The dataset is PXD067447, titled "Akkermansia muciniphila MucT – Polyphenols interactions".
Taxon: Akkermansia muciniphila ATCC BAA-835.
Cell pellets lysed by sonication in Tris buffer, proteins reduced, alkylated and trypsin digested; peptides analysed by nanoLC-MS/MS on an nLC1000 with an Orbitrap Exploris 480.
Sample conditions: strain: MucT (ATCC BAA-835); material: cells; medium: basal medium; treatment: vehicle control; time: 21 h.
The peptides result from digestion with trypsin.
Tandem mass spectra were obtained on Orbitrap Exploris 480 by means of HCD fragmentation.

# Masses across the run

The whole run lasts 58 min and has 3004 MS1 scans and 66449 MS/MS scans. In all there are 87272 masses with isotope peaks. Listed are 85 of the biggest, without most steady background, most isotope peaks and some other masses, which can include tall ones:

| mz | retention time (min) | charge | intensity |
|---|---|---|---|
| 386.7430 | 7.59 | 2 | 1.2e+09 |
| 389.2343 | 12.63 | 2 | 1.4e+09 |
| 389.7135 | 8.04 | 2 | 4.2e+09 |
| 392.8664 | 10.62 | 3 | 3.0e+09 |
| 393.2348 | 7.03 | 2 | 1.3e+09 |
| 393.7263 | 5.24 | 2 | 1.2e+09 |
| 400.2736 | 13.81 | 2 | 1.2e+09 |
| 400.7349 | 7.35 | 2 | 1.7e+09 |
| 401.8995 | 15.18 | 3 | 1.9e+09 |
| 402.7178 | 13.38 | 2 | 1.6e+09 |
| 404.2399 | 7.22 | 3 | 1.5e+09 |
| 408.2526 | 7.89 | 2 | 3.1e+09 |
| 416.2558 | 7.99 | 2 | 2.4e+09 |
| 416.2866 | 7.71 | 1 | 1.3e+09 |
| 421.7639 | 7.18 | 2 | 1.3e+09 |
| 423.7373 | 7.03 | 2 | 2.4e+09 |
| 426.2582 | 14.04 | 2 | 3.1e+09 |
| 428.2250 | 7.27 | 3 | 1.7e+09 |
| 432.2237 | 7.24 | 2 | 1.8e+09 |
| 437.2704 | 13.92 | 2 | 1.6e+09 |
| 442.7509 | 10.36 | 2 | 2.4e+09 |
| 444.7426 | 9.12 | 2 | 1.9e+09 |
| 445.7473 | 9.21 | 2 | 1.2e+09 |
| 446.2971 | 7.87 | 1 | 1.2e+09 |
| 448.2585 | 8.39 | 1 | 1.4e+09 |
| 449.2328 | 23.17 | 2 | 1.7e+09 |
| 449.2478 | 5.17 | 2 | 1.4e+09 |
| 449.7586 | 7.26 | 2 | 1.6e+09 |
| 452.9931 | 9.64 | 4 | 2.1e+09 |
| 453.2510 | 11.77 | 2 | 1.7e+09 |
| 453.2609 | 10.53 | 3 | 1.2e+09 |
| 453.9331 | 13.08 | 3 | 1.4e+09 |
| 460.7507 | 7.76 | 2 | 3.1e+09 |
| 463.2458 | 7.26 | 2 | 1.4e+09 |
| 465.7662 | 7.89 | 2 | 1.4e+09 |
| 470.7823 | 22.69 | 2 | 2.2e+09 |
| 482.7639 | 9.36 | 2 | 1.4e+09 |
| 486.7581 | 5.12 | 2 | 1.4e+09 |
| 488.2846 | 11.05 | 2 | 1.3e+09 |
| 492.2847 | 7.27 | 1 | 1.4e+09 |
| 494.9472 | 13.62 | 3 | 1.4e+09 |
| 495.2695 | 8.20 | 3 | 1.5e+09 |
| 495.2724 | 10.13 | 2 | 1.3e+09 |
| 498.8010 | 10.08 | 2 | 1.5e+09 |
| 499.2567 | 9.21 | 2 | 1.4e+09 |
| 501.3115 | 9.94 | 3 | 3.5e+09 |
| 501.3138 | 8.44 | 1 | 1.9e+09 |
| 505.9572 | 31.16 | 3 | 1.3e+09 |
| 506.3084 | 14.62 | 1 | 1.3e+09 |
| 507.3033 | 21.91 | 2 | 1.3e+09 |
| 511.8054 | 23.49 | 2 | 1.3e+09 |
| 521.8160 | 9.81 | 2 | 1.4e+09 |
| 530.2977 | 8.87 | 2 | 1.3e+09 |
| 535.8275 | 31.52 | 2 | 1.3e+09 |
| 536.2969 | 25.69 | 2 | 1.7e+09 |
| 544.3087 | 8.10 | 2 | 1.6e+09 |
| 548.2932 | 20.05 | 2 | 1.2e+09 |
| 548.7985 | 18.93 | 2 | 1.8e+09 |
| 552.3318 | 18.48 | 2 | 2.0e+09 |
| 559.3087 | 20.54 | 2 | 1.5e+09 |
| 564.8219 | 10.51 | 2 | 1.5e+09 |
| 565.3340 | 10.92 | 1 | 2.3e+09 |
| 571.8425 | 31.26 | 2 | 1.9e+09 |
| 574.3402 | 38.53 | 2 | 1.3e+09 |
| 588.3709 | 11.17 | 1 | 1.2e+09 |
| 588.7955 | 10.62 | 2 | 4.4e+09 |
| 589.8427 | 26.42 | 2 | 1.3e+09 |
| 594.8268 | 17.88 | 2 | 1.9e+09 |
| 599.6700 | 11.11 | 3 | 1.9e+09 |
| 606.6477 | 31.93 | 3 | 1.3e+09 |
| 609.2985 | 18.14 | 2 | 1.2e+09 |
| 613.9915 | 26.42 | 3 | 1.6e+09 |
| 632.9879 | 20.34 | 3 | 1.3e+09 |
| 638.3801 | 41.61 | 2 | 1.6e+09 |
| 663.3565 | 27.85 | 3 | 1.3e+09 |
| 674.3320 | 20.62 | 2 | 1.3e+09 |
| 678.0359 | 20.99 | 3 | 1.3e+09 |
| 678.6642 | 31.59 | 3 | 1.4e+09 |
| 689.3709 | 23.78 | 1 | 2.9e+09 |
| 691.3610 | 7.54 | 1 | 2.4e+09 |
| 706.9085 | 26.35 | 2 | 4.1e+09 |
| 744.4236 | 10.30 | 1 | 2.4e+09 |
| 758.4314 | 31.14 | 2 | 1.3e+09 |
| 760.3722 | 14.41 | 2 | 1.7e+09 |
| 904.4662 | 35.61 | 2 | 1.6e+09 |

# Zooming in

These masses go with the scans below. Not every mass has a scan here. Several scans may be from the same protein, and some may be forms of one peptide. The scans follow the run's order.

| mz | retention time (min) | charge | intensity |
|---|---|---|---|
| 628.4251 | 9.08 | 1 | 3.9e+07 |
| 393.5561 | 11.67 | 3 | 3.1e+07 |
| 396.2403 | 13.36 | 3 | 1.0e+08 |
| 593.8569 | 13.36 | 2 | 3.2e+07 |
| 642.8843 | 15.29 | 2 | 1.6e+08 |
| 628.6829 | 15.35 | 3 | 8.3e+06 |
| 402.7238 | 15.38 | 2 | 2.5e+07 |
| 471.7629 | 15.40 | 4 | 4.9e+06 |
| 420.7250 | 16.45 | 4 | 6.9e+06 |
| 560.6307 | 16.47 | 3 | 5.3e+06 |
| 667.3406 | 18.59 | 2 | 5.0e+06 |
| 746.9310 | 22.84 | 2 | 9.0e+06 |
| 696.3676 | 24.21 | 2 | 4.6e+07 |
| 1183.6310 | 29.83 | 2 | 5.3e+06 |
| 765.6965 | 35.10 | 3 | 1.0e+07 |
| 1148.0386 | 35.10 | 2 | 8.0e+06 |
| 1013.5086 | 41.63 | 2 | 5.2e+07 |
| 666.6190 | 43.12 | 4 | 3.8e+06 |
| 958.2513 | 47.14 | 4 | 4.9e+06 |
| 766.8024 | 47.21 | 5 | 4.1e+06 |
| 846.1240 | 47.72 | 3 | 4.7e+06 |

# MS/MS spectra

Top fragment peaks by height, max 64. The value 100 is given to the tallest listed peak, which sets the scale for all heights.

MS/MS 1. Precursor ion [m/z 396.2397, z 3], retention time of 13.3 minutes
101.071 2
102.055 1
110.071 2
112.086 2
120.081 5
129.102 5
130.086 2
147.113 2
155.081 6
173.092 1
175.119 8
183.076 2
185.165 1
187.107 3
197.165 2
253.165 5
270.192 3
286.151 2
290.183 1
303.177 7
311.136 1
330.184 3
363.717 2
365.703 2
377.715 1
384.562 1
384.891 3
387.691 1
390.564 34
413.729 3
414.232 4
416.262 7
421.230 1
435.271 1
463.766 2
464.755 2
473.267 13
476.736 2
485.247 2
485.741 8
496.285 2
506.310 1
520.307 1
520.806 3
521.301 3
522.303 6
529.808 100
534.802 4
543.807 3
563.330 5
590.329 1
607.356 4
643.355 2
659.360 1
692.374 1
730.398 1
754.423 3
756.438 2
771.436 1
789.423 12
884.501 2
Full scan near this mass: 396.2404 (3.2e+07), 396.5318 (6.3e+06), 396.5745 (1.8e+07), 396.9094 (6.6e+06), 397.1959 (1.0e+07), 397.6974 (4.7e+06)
Fragment matches:
529.808  y8 2+
390.564  p-NH3 3+
473.267  y7 2+
789.423  y6
175.119  y1
303.177  y2
416.262  y3
563.330  y4
120.081  Imm-F
607.356  b5-NH3
754.423  b6-NH3
270.192  int. LR
520.806  y8-H2O 2+
101.071  Imm-Q
496.285  int. LRPE
286.151  y2-NH3
464.755  y7-NH3 2+
112.086  Imm-R-NH3
377.715  b6-NH3 2+
692.374  y5
102.055  Imm-E
Assignment: KLRPEFIQR 0.99
Source protein: Uncharacterized protein (Amuc_0229, B2UMC3)
Likely interfering peptide: EAQEAHSFIR [z=3] - y3 435.271, y4 522.303, y5 659.360, y6 730.398

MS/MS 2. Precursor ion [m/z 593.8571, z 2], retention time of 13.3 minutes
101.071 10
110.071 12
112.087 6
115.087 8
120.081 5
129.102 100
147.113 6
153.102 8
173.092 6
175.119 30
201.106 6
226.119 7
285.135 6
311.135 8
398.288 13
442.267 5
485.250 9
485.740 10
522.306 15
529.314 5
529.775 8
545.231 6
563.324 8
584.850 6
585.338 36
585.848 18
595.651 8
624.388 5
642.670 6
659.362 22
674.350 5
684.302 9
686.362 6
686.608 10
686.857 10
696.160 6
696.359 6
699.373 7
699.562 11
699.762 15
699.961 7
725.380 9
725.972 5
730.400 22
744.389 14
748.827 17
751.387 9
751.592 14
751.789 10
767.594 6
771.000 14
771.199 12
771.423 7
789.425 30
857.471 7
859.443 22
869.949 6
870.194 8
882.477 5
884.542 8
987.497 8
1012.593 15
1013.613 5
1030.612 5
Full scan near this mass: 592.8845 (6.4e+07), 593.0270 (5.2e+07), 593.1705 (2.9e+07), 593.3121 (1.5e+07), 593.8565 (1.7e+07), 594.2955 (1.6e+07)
The same neutral mass as scan 1, in a different charge state and at about the same time. Shared peaks include that scan's y1, y4 and y6.
Fragment matches:
585.338  p-NH3 2+
175.119  y1
789.425  y6
1012.593  b8
398.288  b3
101.071  Imm-Q
884.542  b7
563.324  y4
771.423  y6-H2O
584.850  p-H2O 2+
112.087  Imm-R-NH3
624.388  b5
120.081  Imm-F
Assignment: KLRPEFIQR 0.95
Source protein: Uncharacterized protein (Amuc_0229, B2UMC3)
Likely interfering peptide: EAQEAHSFIR [z=2] - y4 522.306, y5 659.362, y6 730.400, y7 859.443, y8 987.497

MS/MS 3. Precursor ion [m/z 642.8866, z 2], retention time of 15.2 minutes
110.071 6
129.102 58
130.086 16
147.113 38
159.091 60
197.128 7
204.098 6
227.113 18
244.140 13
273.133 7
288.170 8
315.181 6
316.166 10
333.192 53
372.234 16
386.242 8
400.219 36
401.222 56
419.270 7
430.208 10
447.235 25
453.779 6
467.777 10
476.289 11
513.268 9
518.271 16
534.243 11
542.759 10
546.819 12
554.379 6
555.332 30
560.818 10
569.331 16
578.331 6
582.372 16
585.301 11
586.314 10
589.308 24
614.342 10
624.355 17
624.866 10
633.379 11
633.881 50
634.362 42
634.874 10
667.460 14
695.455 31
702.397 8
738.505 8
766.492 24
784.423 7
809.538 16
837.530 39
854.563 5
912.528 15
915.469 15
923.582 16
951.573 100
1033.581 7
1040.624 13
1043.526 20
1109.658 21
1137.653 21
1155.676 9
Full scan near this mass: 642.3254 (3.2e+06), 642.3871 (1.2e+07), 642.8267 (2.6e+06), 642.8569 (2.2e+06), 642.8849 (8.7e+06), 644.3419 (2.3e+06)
Fragment matches:
951.573  b9
159.091  Imm-W
129.102  y1-H2O
333.192  y2
633.881  p-H2O 2+ isotope
837.530  b8
147.113  y1
695.455  b6
447.235  y3
589.308  y5
766.492  b7
1137.653  b10
1109.658  a10
227.113  b2-NH3
809.538  a8
518.271  y4
130.086  y1-NH3
372.234  b3
582.372  b5
569.331  b10 2+
923.582  a9
912.528  y8
667.460  a6
1040.624  y9
244.140  b2
476.289  b9 2+
633.379  p-H2O 2+
430.208  y3-NH3
316.166  y2-NH3
467.777  b9-NH3 2+
560.818  b10-NH3 2+
702.397  y6
419.270  b8 2+
554.379  a5
315.181  y2-H2O
Assignment: SRKPIIAANWK isolated at M+1 0.90
Source protein: Triosephosphate isomerase (tpiA, B2UP29)

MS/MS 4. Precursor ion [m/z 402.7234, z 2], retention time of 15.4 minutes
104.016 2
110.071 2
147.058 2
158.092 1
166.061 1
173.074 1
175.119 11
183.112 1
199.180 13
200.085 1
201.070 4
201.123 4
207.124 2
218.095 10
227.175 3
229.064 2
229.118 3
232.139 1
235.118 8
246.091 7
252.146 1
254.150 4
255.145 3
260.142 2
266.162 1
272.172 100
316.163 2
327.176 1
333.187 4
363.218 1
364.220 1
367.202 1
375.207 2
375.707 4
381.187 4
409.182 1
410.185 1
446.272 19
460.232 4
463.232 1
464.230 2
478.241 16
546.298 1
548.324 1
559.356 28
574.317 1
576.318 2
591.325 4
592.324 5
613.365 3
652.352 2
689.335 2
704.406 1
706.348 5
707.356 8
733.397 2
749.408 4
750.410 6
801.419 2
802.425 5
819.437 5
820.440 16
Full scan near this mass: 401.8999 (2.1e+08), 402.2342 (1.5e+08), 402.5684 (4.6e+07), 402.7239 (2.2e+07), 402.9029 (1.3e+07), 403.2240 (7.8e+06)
Fragment matches:
559.356  y5
446.272  y4
175.119  y1
218.095  a3
246.091  b3
158.092  y1-NH3
Assignment: GGMLSALR 0.45; alternatively another sequence or form 0.55
Source protein: Beta-galactosidase (CXU22_07420, A0A2N8HCG5), if the peptide is right

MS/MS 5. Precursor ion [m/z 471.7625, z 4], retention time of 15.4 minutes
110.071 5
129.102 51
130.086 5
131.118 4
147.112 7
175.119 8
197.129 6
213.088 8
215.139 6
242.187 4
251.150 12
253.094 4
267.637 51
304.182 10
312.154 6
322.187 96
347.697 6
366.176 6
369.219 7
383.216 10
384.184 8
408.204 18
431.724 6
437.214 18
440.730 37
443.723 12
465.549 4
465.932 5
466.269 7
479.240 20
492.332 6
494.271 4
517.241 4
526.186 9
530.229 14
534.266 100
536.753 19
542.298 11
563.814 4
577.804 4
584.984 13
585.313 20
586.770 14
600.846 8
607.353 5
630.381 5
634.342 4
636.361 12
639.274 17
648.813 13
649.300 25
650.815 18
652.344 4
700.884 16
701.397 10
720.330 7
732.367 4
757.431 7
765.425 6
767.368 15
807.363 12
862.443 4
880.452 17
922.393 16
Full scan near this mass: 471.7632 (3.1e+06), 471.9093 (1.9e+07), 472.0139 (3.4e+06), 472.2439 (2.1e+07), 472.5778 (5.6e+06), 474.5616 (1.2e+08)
Fragment matches:
700.884  y12 2+
636.361  y11 2+
600.846  y10 2+
175.119  y1
757.431  y13 2+
466.269  b4-H2O
494.271  b13 3+
Assignment: IQELEASLKRPSQQTR 0.90
Source protein: Uncharacterized protein (Amuc_1784, B2UMP6)
Likely interfering peptide: LKLHDSADPDFR [z=3] - b2 242.187, y2 322.187, y3 437.214, b4 492.332, y4 534.266, b5 607.353, y6 720.330, b7 765.425, y7 807.363, b8 880.452, y8 922.393

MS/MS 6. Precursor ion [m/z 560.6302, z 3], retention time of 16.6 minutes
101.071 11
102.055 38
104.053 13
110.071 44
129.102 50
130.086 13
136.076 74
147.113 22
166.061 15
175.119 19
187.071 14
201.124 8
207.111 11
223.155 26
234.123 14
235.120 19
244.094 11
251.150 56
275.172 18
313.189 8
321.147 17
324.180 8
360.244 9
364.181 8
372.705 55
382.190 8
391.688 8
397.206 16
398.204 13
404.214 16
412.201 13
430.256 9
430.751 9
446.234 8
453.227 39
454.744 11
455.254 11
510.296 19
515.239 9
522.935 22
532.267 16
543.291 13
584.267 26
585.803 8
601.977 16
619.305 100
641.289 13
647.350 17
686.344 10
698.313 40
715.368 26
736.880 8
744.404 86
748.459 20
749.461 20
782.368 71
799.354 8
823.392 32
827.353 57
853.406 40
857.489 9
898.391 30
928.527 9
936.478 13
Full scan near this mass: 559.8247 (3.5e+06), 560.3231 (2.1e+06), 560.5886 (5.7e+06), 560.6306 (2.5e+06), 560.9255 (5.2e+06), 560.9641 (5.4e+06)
Fragment matches:
744.404  y6
136.076  Imm-Y
251.150  b2
372.705  y6 2+
129.102  y1-H2O
110.071  Imm-H
102.055  Imm-E
823.392  b7
223.155  a2
715.368  y12 2+
522.935  y13 3+
147.113  y1
510.296  y4
647.350  y5
397.206  y3
412.201  b7 2+
130.086  y1-NH3
936.478  b8
928.527  y8
857.489  y7
585.803  b10 2+
324.180  y5 2+
Assignment: LHKDEEALPHISYK 0.99
Source protein: Binding-protein-dependent transport systems inner membrane component (Amuc_1854, B2UN57)
Likely interfering peptide: HIMAMGGEAYSQEGAK [z=3] - y3 275.172, b3 382.190, y4 404.214, b4 453.227, b5 584.267, y6 619.305, b6 641.289, b7 698.313, y7 782.368, b8 827.353, y8 853.406, b9 898.391

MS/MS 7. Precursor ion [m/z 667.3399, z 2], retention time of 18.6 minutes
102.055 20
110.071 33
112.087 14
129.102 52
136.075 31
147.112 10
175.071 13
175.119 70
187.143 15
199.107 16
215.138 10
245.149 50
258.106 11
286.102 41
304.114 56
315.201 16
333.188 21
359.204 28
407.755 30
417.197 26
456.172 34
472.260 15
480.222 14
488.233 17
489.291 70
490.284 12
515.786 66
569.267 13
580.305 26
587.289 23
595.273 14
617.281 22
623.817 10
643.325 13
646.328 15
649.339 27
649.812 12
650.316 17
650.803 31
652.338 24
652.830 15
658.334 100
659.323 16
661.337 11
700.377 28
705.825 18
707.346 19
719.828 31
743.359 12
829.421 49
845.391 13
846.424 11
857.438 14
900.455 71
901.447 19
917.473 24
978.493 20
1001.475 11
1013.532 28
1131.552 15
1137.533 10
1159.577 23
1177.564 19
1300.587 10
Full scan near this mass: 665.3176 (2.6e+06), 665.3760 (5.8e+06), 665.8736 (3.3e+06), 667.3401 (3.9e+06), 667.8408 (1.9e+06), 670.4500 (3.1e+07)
Fragment matches:
658.334  p-H2O 2+
900.455  y8-NH3
489.291  y4
175.119  y1
515.786  y9 2+
304.114  b3
829.421  y7-NH3
286.102  b3-H2O
1013.532  y9-NH3
700.377  y6-NH3
359.204  y6 2+
580.305  y10 2+
417.197  b4
917.473  y8
1159.577  b11
587.289  y5-NH3
617.281  b6
333.188  y3
102.055  Imm-E
488.233  b5
472.260  y4-NH3
112.087  Imm-R-NH3
175.071  b2
845.391  b8
1001.475  b9
623.817  y11 2+
Assignment: SSELAELDRASR 0.99
Source protein: Uncharacterized protein (Amuc_1784, B2UMP6)

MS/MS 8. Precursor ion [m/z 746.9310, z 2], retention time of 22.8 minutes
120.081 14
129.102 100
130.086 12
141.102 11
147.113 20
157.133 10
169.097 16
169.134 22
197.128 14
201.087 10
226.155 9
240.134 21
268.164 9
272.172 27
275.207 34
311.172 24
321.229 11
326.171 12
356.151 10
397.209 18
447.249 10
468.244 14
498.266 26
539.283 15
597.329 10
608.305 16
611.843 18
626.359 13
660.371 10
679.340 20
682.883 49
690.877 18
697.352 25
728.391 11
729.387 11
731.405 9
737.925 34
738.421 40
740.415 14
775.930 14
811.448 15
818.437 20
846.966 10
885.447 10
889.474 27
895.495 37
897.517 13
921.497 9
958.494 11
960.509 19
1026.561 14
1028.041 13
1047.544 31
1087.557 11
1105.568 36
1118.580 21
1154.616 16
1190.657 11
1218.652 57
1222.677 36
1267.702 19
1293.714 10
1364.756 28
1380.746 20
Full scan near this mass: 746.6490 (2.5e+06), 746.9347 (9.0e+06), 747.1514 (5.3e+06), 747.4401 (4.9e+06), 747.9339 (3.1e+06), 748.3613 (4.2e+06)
Fragment matches:
129.102  y1-H2O
1218.652  b10
682.883  y11 2+
738.421  p-NH3 2+
1105.568  b9
737.925  p-H2O 2+
275.207  y2
1364.756  y11
147.113  y1
1267.702  y10
1154.616  y9
468.244  int. PLQE
1026.561  y8
120.081  Imm-F
897.517  y7
130.086  y1-NH3
958.494  b8
321.229  b3-H2O
1087.557  b9-H2O
1190.657  a10
226.155  b2
Assignment: KPLQEQFSFIKK 0.99
Source protein: Uncharacterized protein (Amuc_0229, B2UMC3)
Likely interfering peptide: GASSAASAASAAVDTVR [z=2] - y6 660.371, y7 731.405, y8 818.437, y9 889.474, y10 960.509, y11 1047.544, y12 1118.580

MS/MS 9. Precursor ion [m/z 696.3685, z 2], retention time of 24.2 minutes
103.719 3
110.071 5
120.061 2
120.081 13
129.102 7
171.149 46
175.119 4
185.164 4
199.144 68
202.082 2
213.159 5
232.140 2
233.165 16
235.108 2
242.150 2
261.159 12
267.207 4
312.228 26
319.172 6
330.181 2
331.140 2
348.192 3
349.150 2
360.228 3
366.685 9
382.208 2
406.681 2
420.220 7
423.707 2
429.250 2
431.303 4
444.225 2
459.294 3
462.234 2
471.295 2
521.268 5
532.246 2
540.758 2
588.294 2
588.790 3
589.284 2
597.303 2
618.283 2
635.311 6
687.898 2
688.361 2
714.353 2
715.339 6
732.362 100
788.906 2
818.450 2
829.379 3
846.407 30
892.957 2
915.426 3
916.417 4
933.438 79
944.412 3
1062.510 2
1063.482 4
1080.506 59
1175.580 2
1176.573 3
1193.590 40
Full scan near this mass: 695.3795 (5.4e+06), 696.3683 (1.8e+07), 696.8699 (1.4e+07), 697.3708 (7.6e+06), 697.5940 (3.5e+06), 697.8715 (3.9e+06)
Fragment matches:
732.362  y7
933.438  y9
199.144  b2
1080.506  y10
171.149  a2
1193.590  y11
846.407  y8
312.228  b3
233.165  int. LF-CO
120.081  Imm-F
261.159  int. LF
366.685  y7 2+
420.220  y4
635.311  y6
715.339  y7-NH3
319.172  y3
521.268  y5
213.159  int. VL
916.417  y9-NH3
1063.482  y10-NH3
175.119  y1
185.164  int. VL-CO
431.303  a4
348.192  int. LFS
829.379  y8-NH3
360.228  int. VLF
1176.573  y11-NH3
459.294  b4
588.790  y11-NH3 2+
915.426  y9-H2O
714.353  y7-H2O
330.181  int. LFS-H2O
232.140  y2
588.294  y11-H2O 2+
532.246  y10-NH3 2+
423.707  y8 2+
1175.580  y11-H2O
597.303  y11 2+
540.758  y10 2+
349.150  int. FSN
462.234  int. LFSN
235.108  int. FS
202.082  int. SN
331.140  int. FSN-H2O
618.283  y6-NH3
Assignment: VVLFSNPNTTSGR 0.99
Source protein: exo-alpha-sialidase (Amuc_1835, B2UN42)

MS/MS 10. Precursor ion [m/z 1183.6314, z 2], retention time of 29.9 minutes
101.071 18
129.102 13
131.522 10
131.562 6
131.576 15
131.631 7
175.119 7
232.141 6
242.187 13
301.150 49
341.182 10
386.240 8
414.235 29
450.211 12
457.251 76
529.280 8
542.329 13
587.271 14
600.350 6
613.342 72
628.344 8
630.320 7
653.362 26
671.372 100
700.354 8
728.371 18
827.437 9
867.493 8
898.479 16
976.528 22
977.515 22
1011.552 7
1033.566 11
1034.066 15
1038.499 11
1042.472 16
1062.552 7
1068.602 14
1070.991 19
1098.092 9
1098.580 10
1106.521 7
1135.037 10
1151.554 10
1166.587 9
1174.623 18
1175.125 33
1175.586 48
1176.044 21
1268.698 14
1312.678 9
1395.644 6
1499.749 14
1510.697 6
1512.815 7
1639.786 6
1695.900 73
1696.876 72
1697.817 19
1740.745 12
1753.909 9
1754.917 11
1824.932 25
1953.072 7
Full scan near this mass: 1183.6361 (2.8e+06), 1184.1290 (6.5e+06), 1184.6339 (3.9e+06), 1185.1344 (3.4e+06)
Fragment matches:
671.372  b6
457.251  y5
1695.900  y18
613.342  y7
301.150  b3
1175.125  p-NH3 2+
414.235  b4
653.362  b6-H2O
1824.932  y19
101.071  Imm-Q
728.371  y8
1174.623  p-H2O 2+
898.479  y10
1034.066  y21 2+ isotope
1268.698  y14
1499.749  y16
542.329  b5
242.187  int. LK
1754.917  b17 isotope
1033.566  y21 2+
827.437  y9
1753.909  b17
386.240  a4
867.493  b8
175.119  y1
1011.552  y11
232.141  y2
Assignment: TAQLKEPVCQGSLLAVDGVPGAGR 0.99
Source protein: exo-alpha-sialidase (Amuc_1835, B2UN42)

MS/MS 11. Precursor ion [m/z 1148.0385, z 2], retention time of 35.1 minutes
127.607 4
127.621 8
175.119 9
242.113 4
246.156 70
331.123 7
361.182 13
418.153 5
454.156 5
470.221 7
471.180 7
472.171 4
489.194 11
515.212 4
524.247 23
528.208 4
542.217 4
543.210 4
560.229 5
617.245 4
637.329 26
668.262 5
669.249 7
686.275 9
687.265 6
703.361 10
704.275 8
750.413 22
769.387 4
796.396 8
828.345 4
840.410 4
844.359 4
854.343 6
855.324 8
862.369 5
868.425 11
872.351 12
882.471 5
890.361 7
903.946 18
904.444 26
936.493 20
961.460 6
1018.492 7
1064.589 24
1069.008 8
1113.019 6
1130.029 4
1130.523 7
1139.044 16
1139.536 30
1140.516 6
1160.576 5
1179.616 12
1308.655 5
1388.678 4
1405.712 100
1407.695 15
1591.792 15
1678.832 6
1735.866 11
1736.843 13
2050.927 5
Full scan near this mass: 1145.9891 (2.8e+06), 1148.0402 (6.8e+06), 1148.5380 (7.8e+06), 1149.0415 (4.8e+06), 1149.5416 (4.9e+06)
Fragment matches:
1405.712  y11
246.156  y2
1139.536  p-NH3 2+
637.329  y5
904.444  y15 2+ isotope
1064.589  y8
524.247  y4
750.413  y6
936.493  y7
903.946  y15 2+
1139.044  p-H2O 2+
1591.792  y12
361.182  y3
872.351  b9-H2O
1179.616  y9
868.425  y14 2+
489.194  b5
1735.866  y14
703.361  y11 2+
175.119  y1
686.275  b8-H2O
1069.008  y18 2+
796.396  y12 2+
704.275  b8
890.361  b9
331.123  int. TND
470.221  int. PEDK
1018.492  y17 2+
471.180  b5-H2O
1678.832  y13
687.265  b8-NH3
961.460  y16 2+
560.229  b6
1308.655  y10
862.369  a9
472.171  b5-NH3
769.387  int. PEDKWL
542.217  b6-H2O
528.208  int. WPED
543.210  b6-NH3
617.245  b7
1388.678  y11-NH3
242.113  b3-H2O
Assignment: ASTNDAGSWPEDKWLLYDAR 0.99
Source protein: exo-alpha-sialidase (Amuc_1835, B2UN42)

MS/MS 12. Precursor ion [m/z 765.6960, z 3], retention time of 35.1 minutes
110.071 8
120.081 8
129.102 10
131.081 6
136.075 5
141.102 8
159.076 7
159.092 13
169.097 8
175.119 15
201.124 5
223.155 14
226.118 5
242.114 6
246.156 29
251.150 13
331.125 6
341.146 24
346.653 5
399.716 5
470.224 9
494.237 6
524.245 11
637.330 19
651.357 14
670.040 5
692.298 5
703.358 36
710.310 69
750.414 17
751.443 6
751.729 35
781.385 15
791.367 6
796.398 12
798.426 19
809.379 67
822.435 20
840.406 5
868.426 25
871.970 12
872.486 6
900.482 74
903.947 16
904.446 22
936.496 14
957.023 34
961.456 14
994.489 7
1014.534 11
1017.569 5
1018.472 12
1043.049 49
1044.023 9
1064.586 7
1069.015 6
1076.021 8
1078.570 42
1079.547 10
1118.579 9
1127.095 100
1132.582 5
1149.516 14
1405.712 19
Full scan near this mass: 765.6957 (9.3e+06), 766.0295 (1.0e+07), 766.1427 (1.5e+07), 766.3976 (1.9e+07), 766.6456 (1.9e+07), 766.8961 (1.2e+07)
The same neutral mass as scan 11, in a different charge state and at about the same time. Shared peaks include that scan's y8, y11, y11 2+, y12 2+, y14 2+, y15 2+, y16 2+ and y17 2+.
Fragment matches:
703.358  y11 2+
246.156  y2
868.426  y14 2+
904.446  y15 2+ isotope
637.330  y5
1405.712  y11
750.414  y6
903.947  y15 2+
175.119  y1
961.456  y16 2+
936.496  y7
159.092  Imm-W
1018.472  y17 2+
796.398  y12 2+
524.245  y4
470.224  int. PEDK
159.076  b2
1064.586  y8
331.125  int. TND
242.114  b3-H2O
131.081  a2
136.075  Imm-Y
Assignment: ASTNDAGSWPEDKWLLYDAR 0.99
Source protein: exo-alpha-sialidase (Amuc_1835, B2UN42)
Likely interfering peptide: HIGADTDVPAGDIGVGGREIGYLFGQYKR [z=4] - b2 251.150, b5 494.237, y5 651.357, b7 710.310, y6 798.426, b8 809.379, b12 1149.516

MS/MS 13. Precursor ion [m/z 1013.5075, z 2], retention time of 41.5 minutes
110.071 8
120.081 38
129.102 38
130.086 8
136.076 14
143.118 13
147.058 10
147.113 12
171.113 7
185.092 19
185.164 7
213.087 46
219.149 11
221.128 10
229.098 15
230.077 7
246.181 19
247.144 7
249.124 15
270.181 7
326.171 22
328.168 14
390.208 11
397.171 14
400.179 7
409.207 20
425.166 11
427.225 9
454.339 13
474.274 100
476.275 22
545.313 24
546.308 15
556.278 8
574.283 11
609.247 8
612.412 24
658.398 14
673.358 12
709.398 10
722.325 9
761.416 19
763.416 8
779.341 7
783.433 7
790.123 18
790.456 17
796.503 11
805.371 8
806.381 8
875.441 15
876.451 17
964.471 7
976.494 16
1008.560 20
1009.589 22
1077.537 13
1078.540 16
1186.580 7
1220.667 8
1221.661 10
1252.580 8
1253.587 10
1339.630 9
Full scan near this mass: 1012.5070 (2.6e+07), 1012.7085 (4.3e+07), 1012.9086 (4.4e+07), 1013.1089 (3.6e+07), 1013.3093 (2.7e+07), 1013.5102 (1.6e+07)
Fragment matches: no ion series assigned
Assignment: no peptide assigned

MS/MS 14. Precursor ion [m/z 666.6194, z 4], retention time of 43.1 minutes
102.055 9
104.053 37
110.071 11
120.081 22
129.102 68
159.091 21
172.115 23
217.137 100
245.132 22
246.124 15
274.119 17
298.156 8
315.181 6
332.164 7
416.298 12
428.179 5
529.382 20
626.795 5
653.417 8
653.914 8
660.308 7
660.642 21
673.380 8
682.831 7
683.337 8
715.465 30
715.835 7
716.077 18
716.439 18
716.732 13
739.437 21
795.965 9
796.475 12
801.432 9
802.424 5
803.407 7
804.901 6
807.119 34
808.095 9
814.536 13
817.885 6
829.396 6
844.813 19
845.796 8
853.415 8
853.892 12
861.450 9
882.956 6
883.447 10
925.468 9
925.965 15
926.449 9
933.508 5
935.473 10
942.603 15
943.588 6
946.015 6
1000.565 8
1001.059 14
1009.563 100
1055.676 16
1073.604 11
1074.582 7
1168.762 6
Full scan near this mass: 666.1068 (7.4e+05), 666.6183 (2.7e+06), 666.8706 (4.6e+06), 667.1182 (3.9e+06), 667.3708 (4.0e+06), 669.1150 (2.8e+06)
Fragment matches:
217.137  a2
1009.563  y17 2+
129.102  y1-H2O
104.053  Imm-M
807.119  y20 3+
715.465  y5
245.132  b2
739.437  y12 2+
159.091  Imm-W
529.382  y4
844.813  y21 3+
716.077  y18 3+
274.119  int. SW
1055.676  y8
246.124  int. SW-CO
942.603  y7
925.965  b16 2+ isotope
1001.059  y17-NH3 2+
814.536  y6
416.298  y3
110.071  Imm-H
1073.604  y18 2+
795.965  y13 2+
102.055  Imm-E
926.449  b8-H2O
925.468  b16 2+
861.450  b15 2+
673.380  y17 3+
653.914  y10 2+ isotope
653.417  y10 2+
1000.565  y17-H2O 2+
332.164  b3
1168.762  y9
315.181  int. WK
804.901  b14 2+
428.179  int. PSNE
Assignment: MLSWKPSNEIGDHLLQVWLLRK 0.99
Source protein: Uncharacterized protein (Amuc_0229, B2UMC3)

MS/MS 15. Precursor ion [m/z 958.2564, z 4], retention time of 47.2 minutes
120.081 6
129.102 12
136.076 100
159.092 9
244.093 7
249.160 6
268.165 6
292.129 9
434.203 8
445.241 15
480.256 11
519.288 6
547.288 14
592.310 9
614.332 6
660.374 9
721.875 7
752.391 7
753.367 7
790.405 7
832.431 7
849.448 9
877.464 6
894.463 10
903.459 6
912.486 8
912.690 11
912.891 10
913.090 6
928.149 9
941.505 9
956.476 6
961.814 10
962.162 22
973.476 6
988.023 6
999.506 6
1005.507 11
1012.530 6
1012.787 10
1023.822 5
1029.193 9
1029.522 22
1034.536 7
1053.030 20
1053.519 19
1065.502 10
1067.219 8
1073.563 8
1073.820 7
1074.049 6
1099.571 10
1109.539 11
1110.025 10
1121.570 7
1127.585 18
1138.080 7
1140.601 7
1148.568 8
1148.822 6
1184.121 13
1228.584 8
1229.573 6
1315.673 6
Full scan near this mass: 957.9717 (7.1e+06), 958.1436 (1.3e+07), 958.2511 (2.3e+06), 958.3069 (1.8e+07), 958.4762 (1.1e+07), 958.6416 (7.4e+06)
Fragment matches:
1029.522  b18-NH3 2+
1053.030  y19 2+
129.102  y1-H2O
480.256  y8 2+
592.310  y10-H2O 2+
1138.080  y21 2+
721.875  b12 2+
753.367  b6
614.332  b10 2+
1315.673  y11
120.081  Imm-F
Assignment: KHQDMLITFLNTLGIPHDGNGIVNELPETLDKEK 0.60; alternatively another sequence or form 0.40
Source protein: Uncharacterized protein (Amuc_0229, B2UMC3), if the peptide is right

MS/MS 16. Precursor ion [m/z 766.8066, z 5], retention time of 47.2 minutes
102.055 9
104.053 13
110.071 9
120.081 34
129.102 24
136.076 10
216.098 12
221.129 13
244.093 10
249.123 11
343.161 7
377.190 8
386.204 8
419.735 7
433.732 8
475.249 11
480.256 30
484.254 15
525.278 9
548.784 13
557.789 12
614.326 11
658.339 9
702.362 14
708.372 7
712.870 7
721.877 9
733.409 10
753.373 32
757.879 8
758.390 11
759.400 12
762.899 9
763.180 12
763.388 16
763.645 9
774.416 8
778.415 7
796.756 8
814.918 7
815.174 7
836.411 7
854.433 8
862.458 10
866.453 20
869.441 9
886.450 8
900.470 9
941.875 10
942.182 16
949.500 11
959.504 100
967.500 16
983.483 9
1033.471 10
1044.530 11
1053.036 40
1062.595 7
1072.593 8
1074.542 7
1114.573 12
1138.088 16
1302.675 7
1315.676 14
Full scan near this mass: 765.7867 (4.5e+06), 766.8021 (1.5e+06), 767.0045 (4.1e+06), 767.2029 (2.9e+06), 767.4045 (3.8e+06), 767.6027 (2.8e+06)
Fragment matches:
959.504  y8
1053.036  y19 2+
120.081  Imm-F
753.373  b6
480.256  y8 2+
129.102  y1-H2O
866.453  b7
967.500  b8
1138.088  y21 2+
763.388  p-NH3 5+
484.254  b8 2+
702.362  y19 3+
1315.676  y11
548.784  b9-H2O 2+
104.053  Imm-M
221.129  int. TF-CO
557.789  b9 2+
1114.573  b9
216.098  int. NT
1044.530  y19-NH3 2+
614.326  b10 2+
475.249  b8-H2O 2+
249.123  int. TF
949.500  b8-H2O
862.458  y7
733.409  y6
244.093  int. QD
721.877  b12 2+
110.071  Imm-H
658.339  y11 2+
869.441  y16-H2O 2+
102.055  Imm-E
1072.593  y9
433.732  b7 2+
377.190  b6 2+
386.204  int. NTLG
796.756  y22 3+
343.161  int. VNE
712.870  b12-H2O 2+
778.415  b13 2+
Assignment: KHQDMLITFLNTLGIPHDGNGIVNELPETLDKEK 0.90
Source protein: Uncharacterized protein (Amuc_0229, B2UMC3)

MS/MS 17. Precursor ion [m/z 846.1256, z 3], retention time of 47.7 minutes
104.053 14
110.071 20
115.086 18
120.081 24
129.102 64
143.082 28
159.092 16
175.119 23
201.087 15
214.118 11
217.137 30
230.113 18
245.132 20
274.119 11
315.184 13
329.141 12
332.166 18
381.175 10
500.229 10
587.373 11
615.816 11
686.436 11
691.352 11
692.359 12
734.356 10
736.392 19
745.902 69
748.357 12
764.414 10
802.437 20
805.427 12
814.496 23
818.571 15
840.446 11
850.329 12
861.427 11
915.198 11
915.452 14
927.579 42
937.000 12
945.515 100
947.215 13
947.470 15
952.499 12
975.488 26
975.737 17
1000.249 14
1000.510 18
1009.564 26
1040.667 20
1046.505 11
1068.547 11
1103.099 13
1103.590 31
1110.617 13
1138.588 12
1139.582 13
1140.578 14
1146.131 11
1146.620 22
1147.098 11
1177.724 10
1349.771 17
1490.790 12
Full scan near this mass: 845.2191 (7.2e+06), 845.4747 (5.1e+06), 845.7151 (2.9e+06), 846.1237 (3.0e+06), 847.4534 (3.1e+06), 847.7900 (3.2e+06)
Fragment matches:
945.515  y16 2+
927.579  y7
217.137  a2
1009.564  y17 2+
814.496  y6
175.119  y1
245.132  b2
110.071  Imm-H
1040.667  y8
332.166  b3
1349.771  y11
159.092  Imm-W
104.053  Imm-M
937.000  y16-NH3 2+
748.357  b13 2+
1146.131  y19 2+
587.373  y4
686.436  y5
764.414  y19 3+
500.229  b4-H2O
1177.724  y9
Assignment: MLSWKPSNEIGDHLLQVWLLR isolated at M+1 0.99
Source protein: Uncharacterized protein (Amuc_0229, B2UMC3)

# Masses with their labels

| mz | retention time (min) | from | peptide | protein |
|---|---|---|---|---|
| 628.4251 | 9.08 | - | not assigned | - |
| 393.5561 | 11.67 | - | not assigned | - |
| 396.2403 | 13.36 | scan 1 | KLRPEFIQR | Uncharacterized protein (B2UMC3) |
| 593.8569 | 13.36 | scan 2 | KLRPEFIQR | Uncharacterized protein (B2UMC3) |
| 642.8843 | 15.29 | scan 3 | SRKPIIAANWK isolated at M+1 | tpiA |
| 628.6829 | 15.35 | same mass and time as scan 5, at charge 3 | IQELEASLKRPSQQTR | Uncharacterized protein (B2UMP6) |
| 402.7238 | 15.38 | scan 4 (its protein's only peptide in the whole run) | GGMLSALR (only a guess) | Beta-galactosidase (A0A2N8HCG5), if the peptide is right (rests on one peptide) |
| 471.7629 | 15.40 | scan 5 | IQELEASLKRPSQQTR | Uncharacterized protein (B2UMP6) |
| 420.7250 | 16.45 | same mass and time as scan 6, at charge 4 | LHKDEEALPHISYK | Binding-protein-dependent transport systems inner membrane component (B2UN57) |
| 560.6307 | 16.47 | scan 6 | LHKDEEALPHISYK | Binding-protein-dependent transport systems inner membrane component (B2UN57) |
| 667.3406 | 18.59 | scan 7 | SSELAELDRASR | Uncharacterized protein (B2UMP6) |
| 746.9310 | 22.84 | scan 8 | KPLQEQFSFIKK | Uncharacterized protein (B2UMC3) |
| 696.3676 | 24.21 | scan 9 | VVLFSNPNTTSGR | exo-alpha-sialidase (B2UN42) |
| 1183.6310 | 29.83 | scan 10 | TAQLKEPVCQGSLLAVDGVPGAGR | exo-alpha-sialidase (B2UN42) |
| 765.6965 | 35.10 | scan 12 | ASTNDAGSWPEDKWLLYDAR | exo-alpha-sialidase (B2UN42) |
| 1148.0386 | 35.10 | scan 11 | ASTNDAGSWPEDKWLLYDAR | exo-alpha-sialidase (B2UN42) |
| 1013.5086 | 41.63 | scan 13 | not assigned | - |
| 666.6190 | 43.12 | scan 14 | MLSWKPSNEIGDHLLQVWLLRK | Uncharacterized protein (B2UMC3) |
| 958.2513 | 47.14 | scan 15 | KHQDMLITFLNTLGIPHDGNGIVNELPETLDKEK (uncertain) | Uncharacterized protein (B2UMC3), if the peptide is right |
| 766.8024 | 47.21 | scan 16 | KHQDMLITFLNTLGIPHDGNGIVNELPETLDKEK | Uncharacterized protein (B2UMC3) |
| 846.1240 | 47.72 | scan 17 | MLSWKPSNEIGDHLLQVWLLR isolated at M+1 | Uncharacterized protein (B2UMC3) |

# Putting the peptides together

- Scans 1, 2, 8, 14, 16 and 17: 5 peptides of Uncharacterized protein (Amuc_0229, B2UMC3). These scans cover residues 42-117 of its 165 residues. Scan 15 may belong here too.
- Scans 5 and 7: 2 peptides of Uncharacterized protein (Amuc_1784, B2UMP6). These scans cover residues 10-21 and 27-42 of its 110 residues.
- Scans 9, 10, 11 and 12: 3 peptides of exo-alpha-sialidase (Amuc_1835, B2UN42). These scans cover residues 569-605 and 612-631 of its 674 residues.